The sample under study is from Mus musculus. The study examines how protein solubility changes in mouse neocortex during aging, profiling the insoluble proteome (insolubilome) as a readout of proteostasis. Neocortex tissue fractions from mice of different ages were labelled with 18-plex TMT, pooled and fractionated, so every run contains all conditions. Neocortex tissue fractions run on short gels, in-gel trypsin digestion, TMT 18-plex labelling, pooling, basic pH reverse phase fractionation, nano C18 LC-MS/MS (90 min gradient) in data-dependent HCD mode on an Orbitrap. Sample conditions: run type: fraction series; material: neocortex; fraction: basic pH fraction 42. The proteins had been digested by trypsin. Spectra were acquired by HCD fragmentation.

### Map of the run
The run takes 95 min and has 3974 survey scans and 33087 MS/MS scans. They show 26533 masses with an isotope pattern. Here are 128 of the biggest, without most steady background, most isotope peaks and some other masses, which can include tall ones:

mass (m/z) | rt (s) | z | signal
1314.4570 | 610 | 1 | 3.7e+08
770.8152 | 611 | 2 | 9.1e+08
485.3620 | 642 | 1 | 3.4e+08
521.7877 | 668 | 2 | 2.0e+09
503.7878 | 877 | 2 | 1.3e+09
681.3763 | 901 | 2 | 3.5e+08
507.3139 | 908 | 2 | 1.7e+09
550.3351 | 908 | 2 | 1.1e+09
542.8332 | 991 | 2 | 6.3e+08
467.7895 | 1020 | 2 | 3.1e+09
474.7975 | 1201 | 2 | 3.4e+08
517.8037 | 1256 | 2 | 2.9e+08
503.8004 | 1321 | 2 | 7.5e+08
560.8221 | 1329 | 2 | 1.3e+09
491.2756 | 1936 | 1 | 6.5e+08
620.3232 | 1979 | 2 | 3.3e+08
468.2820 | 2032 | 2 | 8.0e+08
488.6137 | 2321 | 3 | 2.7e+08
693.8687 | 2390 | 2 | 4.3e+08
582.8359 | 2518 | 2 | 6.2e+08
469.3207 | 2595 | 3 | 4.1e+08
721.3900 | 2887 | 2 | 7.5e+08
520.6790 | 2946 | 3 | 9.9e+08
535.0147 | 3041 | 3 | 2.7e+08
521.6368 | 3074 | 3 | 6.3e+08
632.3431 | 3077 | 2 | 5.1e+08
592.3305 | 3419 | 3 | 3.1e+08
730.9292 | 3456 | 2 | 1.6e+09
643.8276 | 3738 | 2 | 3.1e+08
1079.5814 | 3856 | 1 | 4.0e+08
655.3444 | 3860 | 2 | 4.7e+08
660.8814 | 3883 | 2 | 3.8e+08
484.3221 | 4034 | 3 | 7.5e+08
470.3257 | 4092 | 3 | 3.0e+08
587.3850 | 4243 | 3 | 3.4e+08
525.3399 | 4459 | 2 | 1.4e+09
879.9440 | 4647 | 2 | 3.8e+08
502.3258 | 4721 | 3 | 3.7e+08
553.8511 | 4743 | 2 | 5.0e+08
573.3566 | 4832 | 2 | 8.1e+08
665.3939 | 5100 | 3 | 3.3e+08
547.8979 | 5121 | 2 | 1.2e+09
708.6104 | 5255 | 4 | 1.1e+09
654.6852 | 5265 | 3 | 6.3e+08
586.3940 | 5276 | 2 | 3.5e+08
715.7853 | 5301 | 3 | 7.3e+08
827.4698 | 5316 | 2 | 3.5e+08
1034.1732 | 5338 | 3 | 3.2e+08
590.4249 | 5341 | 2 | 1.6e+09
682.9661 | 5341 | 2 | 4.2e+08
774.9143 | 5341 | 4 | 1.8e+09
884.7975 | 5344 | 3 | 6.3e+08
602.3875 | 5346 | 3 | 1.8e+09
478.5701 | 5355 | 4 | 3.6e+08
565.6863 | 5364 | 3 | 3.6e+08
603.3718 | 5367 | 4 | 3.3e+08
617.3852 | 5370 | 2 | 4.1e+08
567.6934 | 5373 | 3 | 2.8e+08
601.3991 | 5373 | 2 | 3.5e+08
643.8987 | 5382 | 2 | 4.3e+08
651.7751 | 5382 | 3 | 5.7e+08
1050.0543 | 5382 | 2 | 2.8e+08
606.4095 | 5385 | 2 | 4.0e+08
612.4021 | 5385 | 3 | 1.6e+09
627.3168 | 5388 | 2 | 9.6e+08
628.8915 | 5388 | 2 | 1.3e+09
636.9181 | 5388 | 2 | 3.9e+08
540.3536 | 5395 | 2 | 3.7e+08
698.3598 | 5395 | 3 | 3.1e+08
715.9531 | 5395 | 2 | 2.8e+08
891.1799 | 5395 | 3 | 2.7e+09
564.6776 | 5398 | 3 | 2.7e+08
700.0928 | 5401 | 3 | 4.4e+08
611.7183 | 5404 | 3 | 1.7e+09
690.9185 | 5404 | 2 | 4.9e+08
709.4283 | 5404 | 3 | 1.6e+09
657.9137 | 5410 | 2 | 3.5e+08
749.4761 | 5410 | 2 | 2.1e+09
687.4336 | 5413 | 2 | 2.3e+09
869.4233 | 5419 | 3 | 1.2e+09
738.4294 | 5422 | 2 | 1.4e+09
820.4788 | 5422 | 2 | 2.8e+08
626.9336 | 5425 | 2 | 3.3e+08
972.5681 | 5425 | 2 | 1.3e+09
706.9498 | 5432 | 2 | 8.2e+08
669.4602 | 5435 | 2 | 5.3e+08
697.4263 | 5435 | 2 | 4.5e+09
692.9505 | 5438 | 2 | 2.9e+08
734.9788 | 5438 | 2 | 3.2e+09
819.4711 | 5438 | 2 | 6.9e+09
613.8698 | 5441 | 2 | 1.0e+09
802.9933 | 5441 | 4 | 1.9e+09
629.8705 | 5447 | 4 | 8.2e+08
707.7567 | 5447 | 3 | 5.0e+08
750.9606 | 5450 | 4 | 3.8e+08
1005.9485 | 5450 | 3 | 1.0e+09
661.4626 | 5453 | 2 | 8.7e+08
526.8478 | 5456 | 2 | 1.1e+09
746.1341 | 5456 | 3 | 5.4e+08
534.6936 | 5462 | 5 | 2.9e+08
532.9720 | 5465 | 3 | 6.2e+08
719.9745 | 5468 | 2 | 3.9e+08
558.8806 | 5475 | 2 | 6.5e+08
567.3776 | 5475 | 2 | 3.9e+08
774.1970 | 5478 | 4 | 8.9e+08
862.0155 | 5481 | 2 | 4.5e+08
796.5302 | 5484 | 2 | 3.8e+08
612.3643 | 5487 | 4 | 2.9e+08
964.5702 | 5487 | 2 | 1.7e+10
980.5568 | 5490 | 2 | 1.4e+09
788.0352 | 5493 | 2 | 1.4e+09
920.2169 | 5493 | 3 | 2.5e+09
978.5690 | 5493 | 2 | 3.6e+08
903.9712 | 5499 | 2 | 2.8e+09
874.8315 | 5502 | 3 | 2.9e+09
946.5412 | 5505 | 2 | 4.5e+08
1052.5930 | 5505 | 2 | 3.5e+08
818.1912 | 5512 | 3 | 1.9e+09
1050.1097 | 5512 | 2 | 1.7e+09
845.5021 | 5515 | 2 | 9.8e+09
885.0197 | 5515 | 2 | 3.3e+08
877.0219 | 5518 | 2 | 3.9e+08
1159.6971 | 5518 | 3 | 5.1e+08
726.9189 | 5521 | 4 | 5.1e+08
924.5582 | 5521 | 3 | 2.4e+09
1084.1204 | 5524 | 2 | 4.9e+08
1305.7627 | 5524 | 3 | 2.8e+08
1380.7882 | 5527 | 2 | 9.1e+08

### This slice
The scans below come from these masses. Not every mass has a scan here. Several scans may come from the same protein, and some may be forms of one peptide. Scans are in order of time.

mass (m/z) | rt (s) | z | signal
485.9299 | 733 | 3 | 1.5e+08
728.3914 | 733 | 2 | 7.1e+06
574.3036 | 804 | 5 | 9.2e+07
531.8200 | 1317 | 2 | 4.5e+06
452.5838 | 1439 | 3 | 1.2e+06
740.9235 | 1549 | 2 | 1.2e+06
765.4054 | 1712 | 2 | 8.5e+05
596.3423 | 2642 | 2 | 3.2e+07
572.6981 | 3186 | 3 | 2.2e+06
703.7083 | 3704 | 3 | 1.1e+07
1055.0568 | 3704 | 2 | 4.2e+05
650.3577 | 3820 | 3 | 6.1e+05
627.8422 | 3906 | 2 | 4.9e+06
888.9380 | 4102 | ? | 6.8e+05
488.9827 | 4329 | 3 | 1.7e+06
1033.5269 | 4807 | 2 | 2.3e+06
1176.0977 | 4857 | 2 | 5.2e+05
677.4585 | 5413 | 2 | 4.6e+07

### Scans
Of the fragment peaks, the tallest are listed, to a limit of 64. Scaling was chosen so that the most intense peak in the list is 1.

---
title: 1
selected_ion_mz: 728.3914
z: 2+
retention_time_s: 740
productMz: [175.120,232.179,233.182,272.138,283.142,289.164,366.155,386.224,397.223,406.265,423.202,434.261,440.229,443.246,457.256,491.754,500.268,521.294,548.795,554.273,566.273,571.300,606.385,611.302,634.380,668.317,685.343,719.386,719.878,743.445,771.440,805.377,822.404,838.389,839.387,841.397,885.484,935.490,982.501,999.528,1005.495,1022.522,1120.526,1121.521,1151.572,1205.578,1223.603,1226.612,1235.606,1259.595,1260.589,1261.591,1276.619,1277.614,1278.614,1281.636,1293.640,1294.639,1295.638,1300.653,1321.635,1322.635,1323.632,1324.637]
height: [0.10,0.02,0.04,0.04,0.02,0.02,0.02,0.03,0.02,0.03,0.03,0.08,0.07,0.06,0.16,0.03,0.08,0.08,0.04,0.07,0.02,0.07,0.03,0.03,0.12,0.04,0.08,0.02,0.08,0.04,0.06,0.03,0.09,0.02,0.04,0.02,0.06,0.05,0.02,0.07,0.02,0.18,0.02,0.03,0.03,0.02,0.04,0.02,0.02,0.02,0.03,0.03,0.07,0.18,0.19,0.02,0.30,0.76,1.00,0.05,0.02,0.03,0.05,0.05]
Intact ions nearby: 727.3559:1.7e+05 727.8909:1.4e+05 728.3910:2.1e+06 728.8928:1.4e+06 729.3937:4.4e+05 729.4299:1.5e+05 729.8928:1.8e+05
Best match: [TMTpro]-ESLHNNPANR 99%
Fragment matches: 1022.522 (y9); 457.256 (y4); 634.380 (b3); 175.120 (y1); 822.404 (y7); 719.878 (p-NH3 2+); 521.294 (b2); 685.343 (y6); 500.268 (b6 2+); 434.261 (b1); 554.273 (y5-NH3); 571.300 (y5); 440.229 (y4-NH3); 999.528 (b6); 771.440 (b4); 443.246 (b5 2+); 885.484 (b5); 935.490 (y8); 668.317 (y6-NH3); 743.445 (a4); 272.138 (y2-NH3); 548.795 (b7 2+); 406.265 (a1); 491.754 (b6-NH3 2+); 606.385 (a3); 805.377 (y7-NH3); 1005.495 (y9-NH3); 283.142 (int NPA); 289.164 (y2); 719.386 (p-H2O 2+); 366.155 (int HNN); 982.501 (b6-NH3)

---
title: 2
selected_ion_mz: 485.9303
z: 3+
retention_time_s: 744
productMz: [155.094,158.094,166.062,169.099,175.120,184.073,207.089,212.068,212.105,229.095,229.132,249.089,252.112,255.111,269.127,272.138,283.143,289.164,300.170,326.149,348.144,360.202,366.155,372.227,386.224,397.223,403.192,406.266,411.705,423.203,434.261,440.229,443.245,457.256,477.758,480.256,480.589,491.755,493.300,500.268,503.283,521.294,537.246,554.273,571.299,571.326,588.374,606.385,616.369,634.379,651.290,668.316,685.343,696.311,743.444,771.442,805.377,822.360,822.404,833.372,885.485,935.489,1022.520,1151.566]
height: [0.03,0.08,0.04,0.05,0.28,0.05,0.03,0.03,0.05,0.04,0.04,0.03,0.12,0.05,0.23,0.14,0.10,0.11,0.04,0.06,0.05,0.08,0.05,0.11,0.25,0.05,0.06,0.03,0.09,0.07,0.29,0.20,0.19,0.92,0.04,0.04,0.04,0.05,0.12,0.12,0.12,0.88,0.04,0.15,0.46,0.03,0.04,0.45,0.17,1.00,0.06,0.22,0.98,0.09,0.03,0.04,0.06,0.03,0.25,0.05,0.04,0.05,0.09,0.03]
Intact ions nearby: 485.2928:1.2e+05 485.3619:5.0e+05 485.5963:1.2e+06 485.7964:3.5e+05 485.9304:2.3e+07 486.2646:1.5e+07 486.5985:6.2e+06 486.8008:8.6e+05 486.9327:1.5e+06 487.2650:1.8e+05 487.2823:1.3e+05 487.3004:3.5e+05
The same neutral mass as scan 1, at another charge and at about the same time. The peaks in common include scan 1's y1, y2, y4, y5, y6, y7, y8 and y9.
Best match: [TMTpro]-ESLHNNPANR 99%
Fragment matches: 634.379 (b3); 685.343 (y6); 457.256 (y4); 521.294 (b2); 571.299 (y5); 606.385 (a3); 434.261 (b1); 175.120 (y1); 822.404 (y7); 386.224 (b4 2+); 668.316 (y6-NH3); 440.229 (y4-NH3); 443.245 (b5 2+); 616.369 (b3-H2O); 554.273 (y5-NH3); 272.138 (y2-NH3); 252.112 (int HN); 503.283 (b2-H2O); 500.268 (b6 2+); 493.300 (a2); 289.164 (y2); 283.143 (int NPA); 411.705 (y7 2+); 1022.520 (y9); 360.202 (y3); 158.094 (y1-NH3); 403.192 (y7-NH3 2+); 805.377 (y7-NH3); 326.149 (int NNP); 935.489 (y8); 366.155 (int HNN); 212.105 (int NP); 491.755 (b6-NH3 2+); 169.099 (int PA); 229.095 (int NN); 480.589 (p-NH3 3+ iso1); 771.442 (b4); 885.485 (b5); 229.132 (y4 2+); 480.256 (p-NH3 3+); 406.266 (a1); 743.444 (a4)

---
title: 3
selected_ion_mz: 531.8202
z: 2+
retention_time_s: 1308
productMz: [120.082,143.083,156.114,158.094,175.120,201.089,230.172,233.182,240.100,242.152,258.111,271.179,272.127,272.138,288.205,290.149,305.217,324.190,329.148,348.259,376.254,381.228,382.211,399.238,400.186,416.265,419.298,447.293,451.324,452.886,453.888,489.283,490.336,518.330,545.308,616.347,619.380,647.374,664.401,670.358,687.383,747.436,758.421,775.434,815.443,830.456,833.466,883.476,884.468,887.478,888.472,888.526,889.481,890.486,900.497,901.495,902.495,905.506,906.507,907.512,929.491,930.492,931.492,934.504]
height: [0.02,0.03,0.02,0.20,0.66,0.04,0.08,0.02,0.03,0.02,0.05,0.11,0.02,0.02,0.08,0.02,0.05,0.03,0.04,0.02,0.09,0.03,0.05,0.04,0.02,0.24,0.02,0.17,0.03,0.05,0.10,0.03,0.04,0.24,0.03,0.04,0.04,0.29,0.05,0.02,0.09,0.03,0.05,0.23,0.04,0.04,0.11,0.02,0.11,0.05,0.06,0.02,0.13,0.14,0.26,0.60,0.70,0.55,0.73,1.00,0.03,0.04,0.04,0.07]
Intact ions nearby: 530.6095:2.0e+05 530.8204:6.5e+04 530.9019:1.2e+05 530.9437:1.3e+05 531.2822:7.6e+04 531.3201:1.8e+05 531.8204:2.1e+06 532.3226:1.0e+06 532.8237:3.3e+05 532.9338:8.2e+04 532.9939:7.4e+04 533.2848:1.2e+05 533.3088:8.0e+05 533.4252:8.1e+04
Best match: [TMTpro]-AAAEQLR 99%
Fragment matches: 175.120 (y1); 647.374 (b4); 518.330 (b3); 416.265 (y3); 775.434 (b5); 158.094 (y1-NH3); 447.293 (b2); 271.179 (y2-NH3); 376.254 (b1); 687.383 (y6); 288.205 (y2); 305.217 (tag ion); 616.347 (y5); 619.380 (a4); 329.148 (int AEQ); 399.238 (y3-NH3); 490.336 (a3); 545.308 (y4); 747.436 (a5); 419.298 (a2); 348.259 (a1); 272.127 (int AAE); 400.186 (int AAEQ); 888.526 (b6); 670.358 (y6-NH3)

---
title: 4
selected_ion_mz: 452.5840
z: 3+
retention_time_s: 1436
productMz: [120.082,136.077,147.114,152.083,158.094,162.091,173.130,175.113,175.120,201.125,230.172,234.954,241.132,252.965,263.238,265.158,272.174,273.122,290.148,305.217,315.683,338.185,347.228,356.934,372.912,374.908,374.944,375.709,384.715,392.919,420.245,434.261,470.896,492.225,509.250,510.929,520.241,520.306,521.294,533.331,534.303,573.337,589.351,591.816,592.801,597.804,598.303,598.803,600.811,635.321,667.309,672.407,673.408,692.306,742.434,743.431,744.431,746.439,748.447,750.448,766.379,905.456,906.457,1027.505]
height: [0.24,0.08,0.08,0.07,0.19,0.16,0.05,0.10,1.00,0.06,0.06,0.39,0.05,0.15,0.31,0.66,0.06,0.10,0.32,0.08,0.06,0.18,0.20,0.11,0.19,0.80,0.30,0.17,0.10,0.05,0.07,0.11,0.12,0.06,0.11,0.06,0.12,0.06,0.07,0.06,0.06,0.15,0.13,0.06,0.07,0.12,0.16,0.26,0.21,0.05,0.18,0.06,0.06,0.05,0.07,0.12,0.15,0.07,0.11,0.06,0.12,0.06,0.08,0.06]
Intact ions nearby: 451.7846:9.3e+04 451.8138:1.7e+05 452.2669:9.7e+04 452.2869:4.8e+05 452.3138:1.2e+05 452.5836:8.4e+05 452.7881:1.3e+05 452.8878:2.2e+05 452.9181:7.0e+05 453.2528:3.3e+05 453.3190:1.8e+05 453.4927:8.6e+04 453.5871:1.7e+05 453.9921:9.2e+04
Best match: [TMTpro]-ERVFTEDR 99%
Fragment matches: 175.120 (y1); 290.148 (y2); 120.082 (F immonium); 158.094 (y1-NH3); 667.309 (y5); 573.337 (b2-NH3); 766.379 (y6); 520.241 (y4); 434.261 (b1); 273.122 (y2-NH3); 305.217 (tag ion); 905.456 (y7-NH3); 672.407 (b3-NH3)

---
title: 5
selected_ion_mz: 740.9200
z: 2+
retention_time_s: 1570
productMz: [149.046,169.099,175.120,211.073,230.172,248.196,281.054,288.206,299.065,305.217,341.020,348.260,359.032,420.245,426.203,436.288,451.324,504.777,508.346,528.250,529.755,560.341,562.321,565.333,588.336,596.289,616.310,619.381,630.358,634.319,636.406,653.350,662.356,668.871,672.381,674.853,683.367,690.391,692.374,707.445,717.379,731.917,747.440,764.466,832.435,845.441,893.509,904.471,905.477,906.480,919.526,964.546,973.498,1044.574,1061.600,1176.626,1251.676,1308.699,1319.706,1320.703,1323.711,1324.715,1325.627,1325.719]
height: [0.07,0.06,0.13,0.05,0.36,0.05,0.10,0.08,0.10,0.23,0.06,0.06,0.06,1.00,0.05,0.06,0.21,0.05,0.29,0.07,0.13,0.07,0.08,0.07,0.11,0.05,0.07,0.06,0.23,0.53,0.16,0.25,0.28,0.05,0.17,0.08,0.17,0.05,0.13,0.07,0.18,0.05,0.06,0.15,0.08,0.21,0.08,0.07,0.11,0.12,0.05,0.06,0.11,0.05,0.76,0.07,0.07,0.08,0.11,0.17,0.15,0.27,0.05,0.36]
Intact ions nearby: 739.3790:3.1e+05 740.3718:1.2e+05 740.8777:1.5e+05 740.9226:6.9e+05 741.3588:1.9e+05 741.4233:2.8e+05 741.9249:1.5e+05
Best match: [TMTpro]-DPAEQQGK[TMTpro] 99%
Fragment matches: 420.245 (b1); 1061.600 (y7); 508.346 (y2); 305.217 (tag ion); 845.441 (b5); 451.324 (y1); 717.379 (b4); 636.406 (y3); 764.466 (y4); 588.336 (b3); 973.498 (b6); 893.509 (y5); 560.341 (a3); 747.440 (y4-NH3); 964.546 (y6); 619.381 (y3-NH3); 1044.574 (y7-NH3); 426.203 (int PAEQ); 731.917 (p-H2O 2+)

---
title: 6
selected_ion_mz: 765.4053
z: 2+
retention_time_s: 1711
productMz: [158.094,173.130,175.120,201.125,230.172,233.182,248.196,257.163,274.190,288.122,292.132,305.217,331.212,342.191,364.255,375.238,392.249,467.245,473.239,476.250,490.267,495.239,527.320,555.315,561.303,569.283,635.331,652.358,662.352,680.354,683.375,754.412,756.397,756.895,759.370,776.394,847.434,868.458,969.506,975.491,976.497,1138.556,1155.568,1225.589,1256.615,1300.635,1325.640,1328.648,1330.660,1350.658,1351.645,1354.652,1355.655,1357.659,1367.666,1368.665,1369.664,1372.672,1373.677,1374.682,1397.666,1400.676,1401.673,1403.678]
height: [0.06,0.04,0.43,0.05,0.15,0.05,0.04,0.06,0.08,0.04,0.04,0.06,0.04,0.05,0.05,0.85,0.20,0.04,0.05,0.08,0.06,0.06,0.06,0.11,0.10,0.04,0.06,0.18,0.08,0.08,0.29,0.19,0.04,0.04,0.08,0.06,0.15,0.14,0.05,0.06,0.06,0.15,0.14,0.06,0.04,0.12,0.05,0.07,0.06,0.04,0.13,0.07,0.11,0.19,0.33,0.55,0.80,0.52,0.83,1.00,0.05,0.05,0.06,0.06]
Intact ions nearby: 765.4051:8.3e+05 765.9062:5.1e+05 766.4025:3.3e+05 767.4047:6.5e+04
Best match: [TMTpro]-SYQANTADTVR 99%
Fragment matches: 375.238 (y3); 175.120 (y1); 683.375 (b3); 392.249 (b1); 754.412 (b4); 1138.556 (y10); 847.434 (y8); 868.458 (b5); 1155.568 (b8); 555.315 (b2); 561.303 (y5); 662.352 (y6); 759.370 (y7-NH3); 274.190 (y2); 490.267 (y4); 257.163 (y2-NH3); 527.320 (a2); 976.497 (y9 iso1); 305.217 (tag ion); 158.094 (y1-NH3); 975.491 (y9); 776.394 (y7); 473.239 (y4-NH3); 364.255 (a1); 969.506 (b6); 756.895 (p-NH3 2+); 288.122 (int TAD); 1256.615 (b9); 756.397 (p-H2O 2+)

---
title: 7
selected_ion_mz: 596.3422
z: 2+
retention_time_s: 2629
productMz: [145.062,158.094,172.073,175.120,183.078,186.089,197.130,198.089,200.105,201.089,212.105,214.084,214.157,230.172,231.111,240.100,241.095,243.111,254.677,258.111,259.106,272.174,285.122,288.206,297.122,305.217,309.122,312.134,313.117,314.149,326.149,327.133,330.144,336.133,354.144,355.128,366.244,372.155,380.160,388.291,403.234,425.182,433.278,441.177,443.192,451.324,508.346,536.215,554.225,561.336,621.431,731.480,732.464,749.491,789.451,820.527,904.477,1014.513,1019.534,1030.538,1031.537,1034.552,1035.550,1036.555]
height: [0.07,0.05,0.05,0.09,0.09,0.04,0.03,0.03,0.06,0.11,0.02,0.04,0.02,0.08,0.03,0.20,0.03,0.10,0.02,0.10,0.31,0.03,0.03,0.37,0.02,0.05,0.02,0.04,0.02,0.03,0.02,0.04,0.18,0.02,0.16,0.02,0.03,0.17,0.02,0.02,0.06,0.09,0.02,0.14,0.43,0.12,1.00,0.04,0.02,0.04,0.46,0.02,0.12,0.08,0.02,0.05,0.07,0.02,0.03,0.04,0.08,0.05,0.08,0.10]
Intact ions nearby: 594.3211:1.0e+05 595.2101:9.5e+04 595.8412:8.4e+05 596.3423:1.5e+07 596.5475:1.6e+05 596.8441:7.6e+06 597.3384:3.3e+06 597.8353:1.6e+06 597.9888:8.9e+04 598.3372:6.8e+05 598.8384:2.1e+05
Best match: [Acetyl]-ASGNAQIGK[TMTpro] 99%
Fragment matches: 508.346 (y2); 621.431 (y3); 443.192 (b5); 259.106 (int SGN); 240.100 (b3-H2O); 330.144 (int SGNA); 372.155 (b4); 354.144 (b4-H2O); 451.324 (y1); 732.464 (y4-NH3); 201.089 (b2); 243.111 (int GNA); 258.111 (b3); 183.078 (b2-H2O); 425.182 (b5-H2O); 749.491 (y4); 145.062 (int SG); 200.105 (int AQ); 820.527 (y5); 305.217 (tag ion); 172.073 (int GN); 158.094 (int NA-CO); 186.089 (int NA); 314.149 (int NAQ); 241.095 (int SGN-H2O); 731.480 (y4-H2O); 355.128 (b4-NH3); 554.225 (b6-NH3)

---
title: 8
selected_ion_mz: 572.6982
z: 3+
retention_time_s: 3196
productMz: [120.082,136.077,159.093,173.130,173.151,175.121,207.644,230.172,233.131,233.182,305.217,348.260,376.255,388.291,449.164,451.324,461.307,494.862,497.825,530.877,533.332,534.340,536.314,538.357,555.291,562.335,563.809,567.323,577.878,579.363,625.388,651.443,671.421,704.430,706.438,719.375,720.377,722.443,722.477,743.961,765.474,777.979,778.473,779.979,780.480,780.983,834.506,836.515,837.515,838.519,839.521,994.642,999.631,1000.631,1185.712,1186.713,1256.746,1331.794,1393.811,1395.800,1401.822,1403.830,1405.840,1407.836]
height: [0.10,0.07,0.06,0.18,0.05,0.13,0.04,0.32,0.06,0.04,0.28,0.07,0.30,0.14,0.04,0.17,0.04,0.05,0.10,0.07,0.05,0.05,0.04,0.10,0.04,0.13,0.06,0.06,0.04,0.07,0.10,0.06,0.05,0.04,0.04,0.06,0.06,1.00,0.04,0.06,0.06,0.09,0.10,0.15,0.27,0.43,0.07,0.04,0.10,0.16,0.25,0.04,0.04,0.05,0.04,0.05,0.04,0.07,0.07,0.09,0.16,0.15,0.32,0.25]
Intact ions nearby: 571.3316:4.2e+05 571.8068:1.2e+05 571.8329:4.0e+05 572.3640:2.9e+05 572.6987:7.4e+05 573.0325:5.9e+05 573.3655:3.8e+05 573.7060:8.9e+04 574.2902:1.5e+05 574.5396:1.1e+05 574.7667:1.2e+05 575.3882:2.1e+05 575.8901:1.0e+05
Best match: [TMTpro]-AWK[TMTpro]PSSK[TMTpro] 99%
Fragment matches: 722.443 (y4); 376.255 (b1); 305.217 (tag ion); 451.324 (y1); 562.335 (b2); 538.357 (y2); 497.825 (b3 2+); 625.388 (y3); 348.260 (a1); 159.093 (W immonium); 534.340 (a2); 577.878 (y5 2+); 994.642 (b3); 704.430 (y4-H2O)

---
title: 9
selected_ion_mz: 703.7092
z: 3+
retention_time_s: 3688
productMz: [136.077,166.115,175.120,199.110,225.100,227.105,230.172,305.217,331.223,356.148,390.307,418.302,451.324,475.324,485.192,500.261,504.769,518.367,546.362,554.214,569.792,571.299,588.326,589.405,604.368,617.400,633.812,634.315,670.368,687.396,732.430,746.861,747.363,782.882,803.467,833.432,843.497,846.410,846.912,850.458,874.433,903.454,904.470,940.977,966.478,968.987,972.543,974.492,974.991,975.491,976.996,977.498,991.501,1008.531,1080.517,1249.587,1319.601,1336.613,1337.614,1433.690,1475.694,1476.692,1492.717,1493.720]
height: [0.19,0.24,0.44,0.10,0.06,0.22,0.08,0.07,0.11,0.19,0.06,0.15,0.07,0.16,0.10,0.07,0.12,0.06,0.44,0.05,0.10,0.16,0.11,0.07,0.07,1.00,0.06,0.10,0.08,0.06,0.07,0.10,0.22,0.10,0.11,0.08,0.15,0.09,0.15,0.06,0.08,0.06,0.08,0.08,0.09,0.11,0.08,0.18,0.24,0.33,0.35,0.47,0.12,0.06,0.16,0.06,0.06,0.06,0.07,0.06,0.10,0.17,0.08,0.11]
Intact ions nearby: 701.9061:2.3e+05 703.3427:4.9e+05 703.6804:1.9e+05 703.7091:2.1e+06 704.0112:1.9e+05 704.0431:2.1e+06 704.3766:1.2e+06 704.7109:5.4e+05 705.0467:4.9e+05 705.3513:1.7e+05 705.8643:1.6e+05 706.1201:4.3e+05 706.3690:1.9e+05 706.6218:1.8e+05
Best match: [TMTpro]-LGAAPEEESAYVAGERR 99%
Fragment matches: 617.400 (b4); 175.120 (y1); 546.362 (b3); 166.115 (y2 2+); 227.105 (int PE); 136.077 (Y immonium); 356.148 (int PEE); 475.324 (b2); 571.299 (y5-NH3); 418.302 (b1); 846.912 (y16 2+ iso1); 843.497 (b6); 991.501 (y9-NH3); 504.769 (y9 2+); 588.326 (y5); 1493.720 (y13 iso1); 331.223 (y2); 485.192 (int PEEE); 199.110 (int PE-CO); 1475.694 (y13-NH3); 746.861 (y13 2+); 846.410 (y16 2+); 1492.717 (y13); 833.432 (y7-NH3); 972.543 (b7); 670.368 (y6-NH3); 904.470 (y8-NH3); 305.217 (tag ion); 589.405 (a4); 500.261 (y4-NH3); 390.307 (a1); 1008.531 (y9); 518.367 (a3); 687.396 (y6); 1249.587 (y11-NH3); 633.812 (y11 2+); 850.458 (y7)

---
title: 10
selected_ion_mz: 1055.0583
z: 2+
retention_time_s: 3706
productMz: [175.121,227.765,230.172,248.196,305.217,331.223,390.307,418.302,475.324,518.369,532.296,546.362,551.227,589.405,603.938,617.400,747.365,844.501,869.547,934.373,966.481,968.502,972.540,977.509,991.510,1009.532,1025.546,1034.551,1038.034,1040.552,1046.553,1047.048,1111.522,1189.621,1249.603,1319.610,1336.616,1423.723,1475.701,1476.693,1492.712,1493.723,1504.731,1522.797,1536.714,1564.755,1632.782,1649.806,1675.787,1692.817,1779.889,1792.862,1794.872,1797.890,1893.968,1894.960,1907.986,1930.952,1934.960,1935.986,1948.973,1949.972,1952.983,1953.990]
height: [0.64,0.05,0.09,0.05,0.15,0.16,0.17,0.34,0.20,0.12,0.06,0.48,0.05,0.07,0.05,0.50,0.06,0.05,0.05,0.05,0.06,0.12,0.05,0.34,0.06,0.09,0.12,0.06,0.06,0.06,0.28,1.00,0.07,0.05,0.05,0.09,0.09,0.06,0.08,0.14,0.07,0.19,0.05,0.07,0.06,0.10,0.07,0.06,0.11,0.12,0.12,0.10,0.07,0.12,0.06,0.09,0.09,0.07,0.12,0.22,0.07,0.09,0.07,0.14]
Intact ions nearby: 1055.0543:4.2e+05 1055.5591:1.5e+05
The same neutral mass as scan 9, in a different charge state and at about the same time. Recurring here: scan 9's b1, b2, b3, b4, b7, y1, y2 and y13.
Best match: [TMTpro]-LGAAPEEESAYVAGERR 99%
Fragment matches: 175.121 (y1); 617.400 (b4); 546.362 (b3); 418.302 (b1); 1046.553 (p-NH3 2+); 475.324 (b2); 390.307 (a1); 331.223 (y2); 305.217 (tag ion); 518.369 (a3); 1475.701 (y13-NH3); 1492.712 (y13); 589.405 (a4); 991.510 (y9-NH3); 972.540 (b7)

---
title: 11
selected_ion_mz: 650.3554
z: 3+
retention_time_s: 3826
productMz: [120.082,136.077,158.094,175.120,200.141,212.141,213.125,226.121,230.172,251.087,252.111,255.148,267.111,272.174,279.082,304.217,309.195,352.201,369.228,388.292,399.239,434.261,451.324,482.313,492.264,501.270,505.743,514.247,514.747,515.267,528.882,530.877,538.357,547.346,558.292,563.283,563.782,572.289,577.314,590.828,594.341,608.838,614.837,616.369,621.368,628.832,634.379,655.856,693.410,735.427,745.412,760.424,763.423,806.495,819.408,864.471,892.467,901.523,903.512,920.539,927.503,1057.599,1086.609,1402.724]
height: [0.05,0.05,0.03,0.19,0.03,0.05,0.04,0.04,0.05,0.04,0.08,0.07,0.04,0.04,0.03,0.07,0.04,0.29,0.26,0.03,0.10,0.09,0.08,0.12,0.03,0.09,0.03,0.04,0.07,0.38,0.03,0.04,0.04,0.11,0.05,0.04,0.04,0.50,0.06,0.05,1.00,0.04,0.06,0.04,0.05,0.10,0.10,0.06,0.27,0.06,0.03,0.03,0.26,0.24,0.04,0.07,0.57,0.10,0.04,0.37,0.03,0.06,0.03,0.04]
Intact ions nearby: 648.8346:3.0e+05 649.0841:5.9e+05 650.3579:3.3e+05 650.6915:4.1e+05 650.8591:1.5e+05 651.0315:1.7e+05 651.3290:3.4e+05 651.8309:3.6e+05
Best match: [TMTpro]-EISEEHNLVPQPPR 99%
Fragment matches: 594.341 (y5); 892.467 (b5); 572.289 (b7 2+); 515.267 (b6 2+); 920.539 (y8); 352.201 (y3-NH3); 693.410 (y6); 763.423 (b4); 369.228 (y3); 806.495 (y7); 175.120 (y1); 547.346 (b2); 628.832 (b8 2+); 634.379 (b3); 434.261 (b1); 252.111 (int HN); 255.148 (y2-NH3); 864.471 (a5); 735.427 (a4); 1057.599 (y9); 577.314 (y5-NH3); 272.174 (y2); 563.782 (b7-H2O 2+ iso1); 616.369 (b3-H2O); 903.512 (y8-NH3); 226.121 (int PQ); 563.283 (b7-H2O 2+); 267.111 (int EH); 1402.724 (y12); 158.094 (y1-NH3); 745.412 (b4-H2O)

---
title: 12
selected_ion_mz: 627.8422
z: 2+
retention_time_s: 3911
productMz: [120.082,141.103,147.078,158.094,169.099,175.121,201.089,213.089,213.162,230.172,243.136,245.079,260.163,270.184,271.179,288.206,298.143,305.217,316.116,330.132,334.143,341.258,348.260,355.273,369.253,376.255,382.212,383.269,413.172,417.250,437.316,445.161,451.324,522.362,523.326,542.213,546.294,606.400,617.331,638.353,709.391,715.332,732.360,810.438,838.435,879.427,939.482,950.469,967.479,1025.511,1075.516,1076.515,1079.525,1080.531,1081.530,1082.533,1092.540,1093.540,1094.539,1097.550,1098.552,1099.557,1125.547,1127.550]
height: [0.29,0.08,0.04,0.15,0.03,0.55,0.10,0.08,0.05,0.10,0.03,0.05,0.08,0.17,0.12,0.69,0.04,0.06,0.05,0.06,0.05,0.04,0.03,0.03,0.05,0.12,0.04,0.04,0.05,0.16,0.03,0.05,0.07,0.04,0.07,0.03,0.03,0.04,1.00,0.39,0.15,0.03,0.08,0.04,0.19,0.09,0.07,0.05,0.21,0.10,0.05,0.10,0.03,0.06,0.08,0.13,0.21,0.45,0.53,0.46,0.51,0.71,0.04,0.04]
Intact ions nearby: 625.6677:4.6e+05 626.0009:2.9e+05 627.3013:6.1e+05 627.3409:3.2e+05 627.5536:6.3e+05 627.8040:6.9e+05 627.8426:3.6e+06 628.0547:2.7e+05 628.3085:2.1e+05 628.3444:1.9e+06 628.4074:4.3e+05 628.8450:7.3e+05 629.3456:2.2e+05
Best match: [TMTpro]-AFDAEELR 99%
Fragment matches: 617.331 (y5); 288.206 (y2); 175.121 (y1); 638.353 (b3); 120.082 (F immonium); 967.479 (b6); 838.435 (b5); 417.250 (y3); 709.391 (b4); 158.094 (y1-NH3); 376.255 (b1); 271.179 (y2-NH3); 201.089 (int AE); 879.427 (y7); 732.360 (y6); 523.326 (b2); 939.482 (a6); 330.132 (int AEE); 305.217 (tag ion); 334.143 (int FDA); 316.116 (int DAE); 445.161 (int DAEE); 810.438 (a5); 715.332 (y6-NH3); 546.294 (y4); 243.136 (int EL); 348.260 (a1)

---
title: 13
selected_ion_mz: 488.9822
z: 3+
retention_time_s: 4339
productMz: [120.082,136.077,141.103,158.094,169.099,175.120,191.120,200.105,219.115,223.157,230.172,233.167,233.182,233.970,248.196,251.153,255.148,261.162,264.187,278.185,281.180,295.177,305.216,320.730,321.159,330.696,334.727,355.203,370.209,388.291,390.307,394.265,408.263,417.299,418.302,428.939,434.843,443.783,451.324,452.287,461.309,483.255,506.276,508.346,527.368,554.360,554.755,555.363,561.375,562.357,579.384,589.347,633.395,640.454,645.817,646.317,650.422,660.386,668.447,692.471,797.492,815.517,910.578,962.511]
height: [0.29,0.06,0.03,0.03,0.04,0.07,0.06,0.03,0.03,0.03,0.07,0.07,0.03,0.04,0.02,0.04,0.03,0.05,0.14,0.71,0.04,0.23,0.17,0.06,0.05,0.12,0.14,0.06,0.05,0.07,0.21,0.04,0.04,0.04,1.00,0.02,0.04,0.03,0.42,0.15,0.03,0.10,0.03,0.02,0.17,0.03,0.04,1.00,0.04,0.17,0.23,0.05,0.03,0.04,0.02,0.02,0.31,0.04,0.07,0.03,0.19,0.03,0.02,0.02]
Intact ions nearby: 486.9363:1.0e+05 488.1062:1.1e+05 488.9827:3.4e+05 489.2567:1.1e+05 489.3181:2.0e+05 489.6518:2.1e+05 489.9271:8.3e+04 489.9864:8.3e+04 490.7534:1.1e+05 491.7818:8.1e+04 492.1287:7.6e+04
Best match: [TMTpro]-IHIFAQK[TMTpro] 99%
Fragment matches: 418.302 (b1); 555.363 (b2); 278.185 (b2 2+); 451.324 (y1); 650.422 (y3); 120.082 (F immonium); 579.384 (y2); 390.307 (a1); 797.492 (y4); 562.357 (y2-NH3); 305.216 (tag ion); 527.368 (a2); 334.727 (b3 2+); 233.167 (int IF-CO); 668.447 (b3); 191.120 (int FA-CO); 261.162 (int IF); 561.375 (y2-H2O); 408.263 (b4 2+); 640.454 (a3); 251.153 (int HI); 223.157 (int HI-CO); 815.517 (b4); 443.783 (b5 2+); 200.105 (int AQ); 633.395 (y3-NH3); 219.115 (int FA); 910.578 (y5)

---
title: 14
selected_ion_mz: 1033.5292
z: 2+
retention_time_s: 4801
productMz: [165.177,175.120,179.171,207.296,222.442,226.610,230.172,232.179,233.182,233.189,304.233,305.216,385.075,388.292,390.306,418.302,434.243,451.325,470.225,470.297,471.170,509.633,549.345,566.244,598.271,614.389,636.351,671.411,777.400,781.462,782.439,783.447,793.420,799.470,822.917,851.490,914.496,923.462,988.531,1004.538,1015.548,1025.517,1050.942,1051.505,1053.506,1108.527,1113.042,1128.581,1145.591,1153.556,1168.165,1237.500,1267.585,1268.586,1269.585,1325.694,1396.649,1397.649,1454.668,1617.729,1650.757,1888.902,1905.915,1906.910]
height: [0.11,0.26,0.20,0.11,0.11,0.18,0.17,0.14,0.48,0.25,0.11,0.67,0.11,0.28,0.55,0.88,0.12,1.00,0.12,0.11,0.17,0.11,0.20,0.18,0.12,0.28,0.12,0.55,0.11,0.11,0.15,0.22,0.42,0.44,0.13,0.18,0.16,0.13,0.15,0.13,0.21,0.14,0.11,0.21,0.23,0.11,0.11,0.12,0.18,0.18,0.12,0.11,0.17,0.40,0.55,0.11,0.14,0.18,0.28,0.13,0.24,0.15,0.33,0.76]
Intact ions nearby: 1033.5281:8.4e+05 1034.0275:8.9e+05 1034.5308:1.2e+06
Best match: [TMTpro]-LMEDEETDQGYK[TMTpro] 99%
Fragment matches: 451.325 (y1); 418.302 (b1); 305.216 (tag ion); 671.411 (y3); 390.306 (a1); 799.470 (y4); 793.420 (b4); 614.389 (y2); 1051.505 (b6); 1015.548 (y6); 549.345 (b2); 1267.585 (b8); 914.496 (y5); 782.439 (y4-NH3); 781.462 (y4-H2O)

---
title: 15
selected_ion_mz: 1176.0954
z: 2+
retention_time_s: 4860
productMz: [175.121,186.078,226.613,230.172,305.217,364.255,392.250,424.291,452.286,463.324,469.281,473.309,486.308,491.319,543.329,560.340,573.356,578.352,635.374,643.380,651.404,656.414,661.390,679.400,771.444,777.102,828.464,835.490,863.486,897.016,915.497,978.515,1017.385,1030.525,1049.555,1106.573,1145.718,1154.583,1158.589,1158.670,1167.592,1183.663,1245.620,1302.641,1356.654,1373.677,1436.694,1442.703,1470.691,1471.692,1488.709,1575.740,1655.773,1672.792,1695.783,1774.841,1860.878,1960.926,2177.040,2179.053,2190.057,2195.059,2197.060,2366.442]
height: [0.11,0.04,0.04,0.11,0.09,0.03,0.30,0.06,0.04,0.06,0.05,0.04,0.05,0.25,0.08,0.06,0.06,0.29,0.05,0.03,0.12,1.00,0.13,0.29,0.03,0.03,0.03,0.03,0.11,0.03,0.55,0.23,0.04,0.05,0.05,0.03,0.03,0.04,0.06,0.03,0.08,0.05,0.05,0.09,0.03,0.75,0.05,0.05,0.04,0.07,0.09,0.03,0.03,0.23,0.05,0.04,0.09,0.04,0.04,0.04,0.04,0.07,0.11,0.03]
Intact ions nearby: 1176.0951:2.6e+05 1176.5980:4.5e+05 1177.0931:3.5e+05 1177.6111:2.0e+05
Best match: [TMTpro]-SVSTPSDAGSQDSGDLGPLTR 99%
Fragment matches: 656.414 (y6); 1373.677 (y14); 915.497 (y9); 392.250 (b1); 679.400 (b4); 578.352 (b3); 491.319 (b2); 978.515 (b7); 1672.792 (y17); 661.390 (b4-H2O); 651.404 (a4); 175.121 (y1); 863.486 (b6); 1860.878 (y19); 1488.709 (y15); 1302.641 (y13); 305.217 (tag ion); 1167.592 (p-NH3 2+); 543.329 (y5); 1471.692 (y15-H2O iso1); 1158.589 (y11); 463.324 (a2); 560.340 (b3-H2O); 1049.555 (b8); 486.308 (y4); 1436.694 (b12); 1030.525 (y10); 1245.620 (y12); 1695.783 (b15); 469.281 (y4-NH3); 1470.691 (y15-H2O); 473.309 (b2-H2O); 1106.573 (b9); 1655.773 (y17-NH3); 364.255 (a1); 771.444 (y7); 1575.740 (y16); 828.464 (y8); 1356.654 (y14-NH3); 835.490 (a6)

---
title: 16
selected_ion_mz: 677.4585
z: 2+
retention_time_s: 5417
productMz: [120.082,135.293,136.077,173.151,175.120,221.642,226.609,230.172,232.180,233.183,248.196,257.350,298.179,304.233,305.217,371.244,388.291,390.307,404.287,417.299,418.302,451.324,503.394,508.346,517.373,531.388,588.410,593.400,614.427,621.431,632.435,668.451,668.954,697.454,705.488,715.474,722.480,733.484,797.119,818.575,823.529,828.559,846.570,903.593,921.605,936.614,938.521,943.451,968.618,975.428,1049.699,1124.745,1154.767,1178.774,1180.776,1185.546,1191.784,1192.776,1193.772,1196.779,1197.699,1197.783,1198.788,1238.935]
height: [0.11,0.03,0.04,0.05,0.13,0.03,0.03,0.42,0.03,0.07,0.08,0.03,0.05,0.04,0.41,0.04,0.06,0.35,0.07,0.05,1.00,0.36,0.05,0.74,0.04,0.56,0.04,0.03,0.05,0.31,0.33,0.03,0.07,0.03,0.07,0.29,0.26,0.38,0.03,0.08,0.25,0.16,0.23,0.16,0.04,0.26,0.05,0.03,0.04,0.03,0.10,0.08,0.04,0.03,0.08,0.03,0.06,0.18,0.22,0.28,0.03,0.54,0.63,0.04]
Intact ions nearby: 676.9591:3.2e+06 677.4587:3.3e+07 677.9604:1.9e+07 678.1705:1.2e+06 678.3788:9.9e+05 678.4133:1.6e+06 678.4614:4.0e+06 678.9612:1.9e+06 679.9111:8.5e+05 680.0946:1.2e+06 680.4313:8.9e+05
Best match: [TMTpro]-LLTTIGK[TMTpro] 90% or [TMTpro]-ILTTLGK[TMTpro] 10%
Fragment matches for the leading candidate: 418.302 (b1); 508.346 (y2); 531.388 (b2); 305.217 (tag ion); 733.484 (b4); 451.324 (y1); 390.307 (a1); 632.435 (b3); 621.431 (y3); 715.474 (b4-H2O); 722.480 (y4); 936.614 (y6); 823.529 (y5); 846.570 (b5); 903.593 (b6); 828.559 (b5-H2O); 818.575 (a5); 705.488 (a4); 503.394 (a2); 614.427 (b3-H2O); 668.451 (p-H2O 2+)

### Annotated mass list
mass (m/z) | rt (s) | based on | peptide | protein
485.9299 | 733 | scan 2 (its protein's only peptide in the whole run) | [TMTpro]-ESLHNNPANR | Cacng3 (rests on one peptide)
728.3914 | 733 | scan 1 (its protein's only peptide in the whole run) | [TMTpro]-ESLHNNPANR | Cacng3 (rests on one peptide)
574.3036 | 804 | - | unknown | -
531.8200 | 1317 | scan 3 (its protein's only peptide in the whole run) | [TMTpro]-AAAEQLR | B3gat3 (rests on one peptide)
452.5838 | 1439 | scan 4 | [TMTpro]-ERVFTEDR | Akt2
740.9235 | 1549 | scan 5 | [TMTpro]-DPAEQQGK[TMTpro] | Eif4g1
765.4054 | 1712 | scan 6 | [TMTpro]-SYQANTADTVR | B4galnt1
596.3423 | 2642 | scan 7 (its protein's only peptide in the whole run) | [Acetyl]-ASGNAQIGK[TMTpro] | Prdx2 (rests on one peptide)
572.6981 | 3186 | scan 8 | [TMTpro]-AWK[TMTpro]PSSK[TMTpro] | Eif4g1
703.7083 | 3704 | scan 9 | [TMTpro]-LGAAPEEESAYVAGERR | Nsfl1c
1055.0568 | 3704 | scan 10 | [TMTpro]-LGAAPEEESAYVAGERR | Nsfl1c
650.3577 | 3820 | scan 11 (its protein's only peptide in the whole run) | [TMTpro]-EISEEHNLVPQPPR | Pold2 (rests on one peptide)
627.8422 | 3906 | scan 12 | [TMTpro]-AFDAEELR | B4galnt1
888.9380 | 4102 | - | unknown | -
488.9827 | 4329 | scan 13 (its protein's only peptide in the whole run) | [TMTpro]-IHIFAQK[TMTpro] | Trim27 (rests on one peptide)
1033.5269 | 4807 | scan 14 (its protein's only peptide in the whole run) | [TMTpro]-LMEDEETDQGYK[TMTpro] | Coil (rests on one peptide)
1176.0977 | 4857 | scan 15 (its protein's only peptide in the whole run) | [TMTpro]-SVSTPSDAGSQDSGDLGPLTR | Dync1i1 (rests on one peptide)
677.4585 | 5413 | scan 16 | [TMTpro]-LLTTIGK[TMTpro] | Eif4g1 (or a close relative)

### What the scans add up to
- Scans 5, 8 and 16: 3 peptides of Eukaryotic translation initiation factor 4 gamma 1 (Eif4g1, Q6NZJ6). These scans cover residues 737-743, 942-948 and 1568-1575 of its 1600 residues. 1 of the peptides could also come from a close relative.
- Scans 6 and 12: 2 peptides of Beta-1,4 N-acetylgalactosaminyltransferase 1 (B4galnt1, Q09200). These scans cover residues 105-112 and 229-239 of its 533 residues.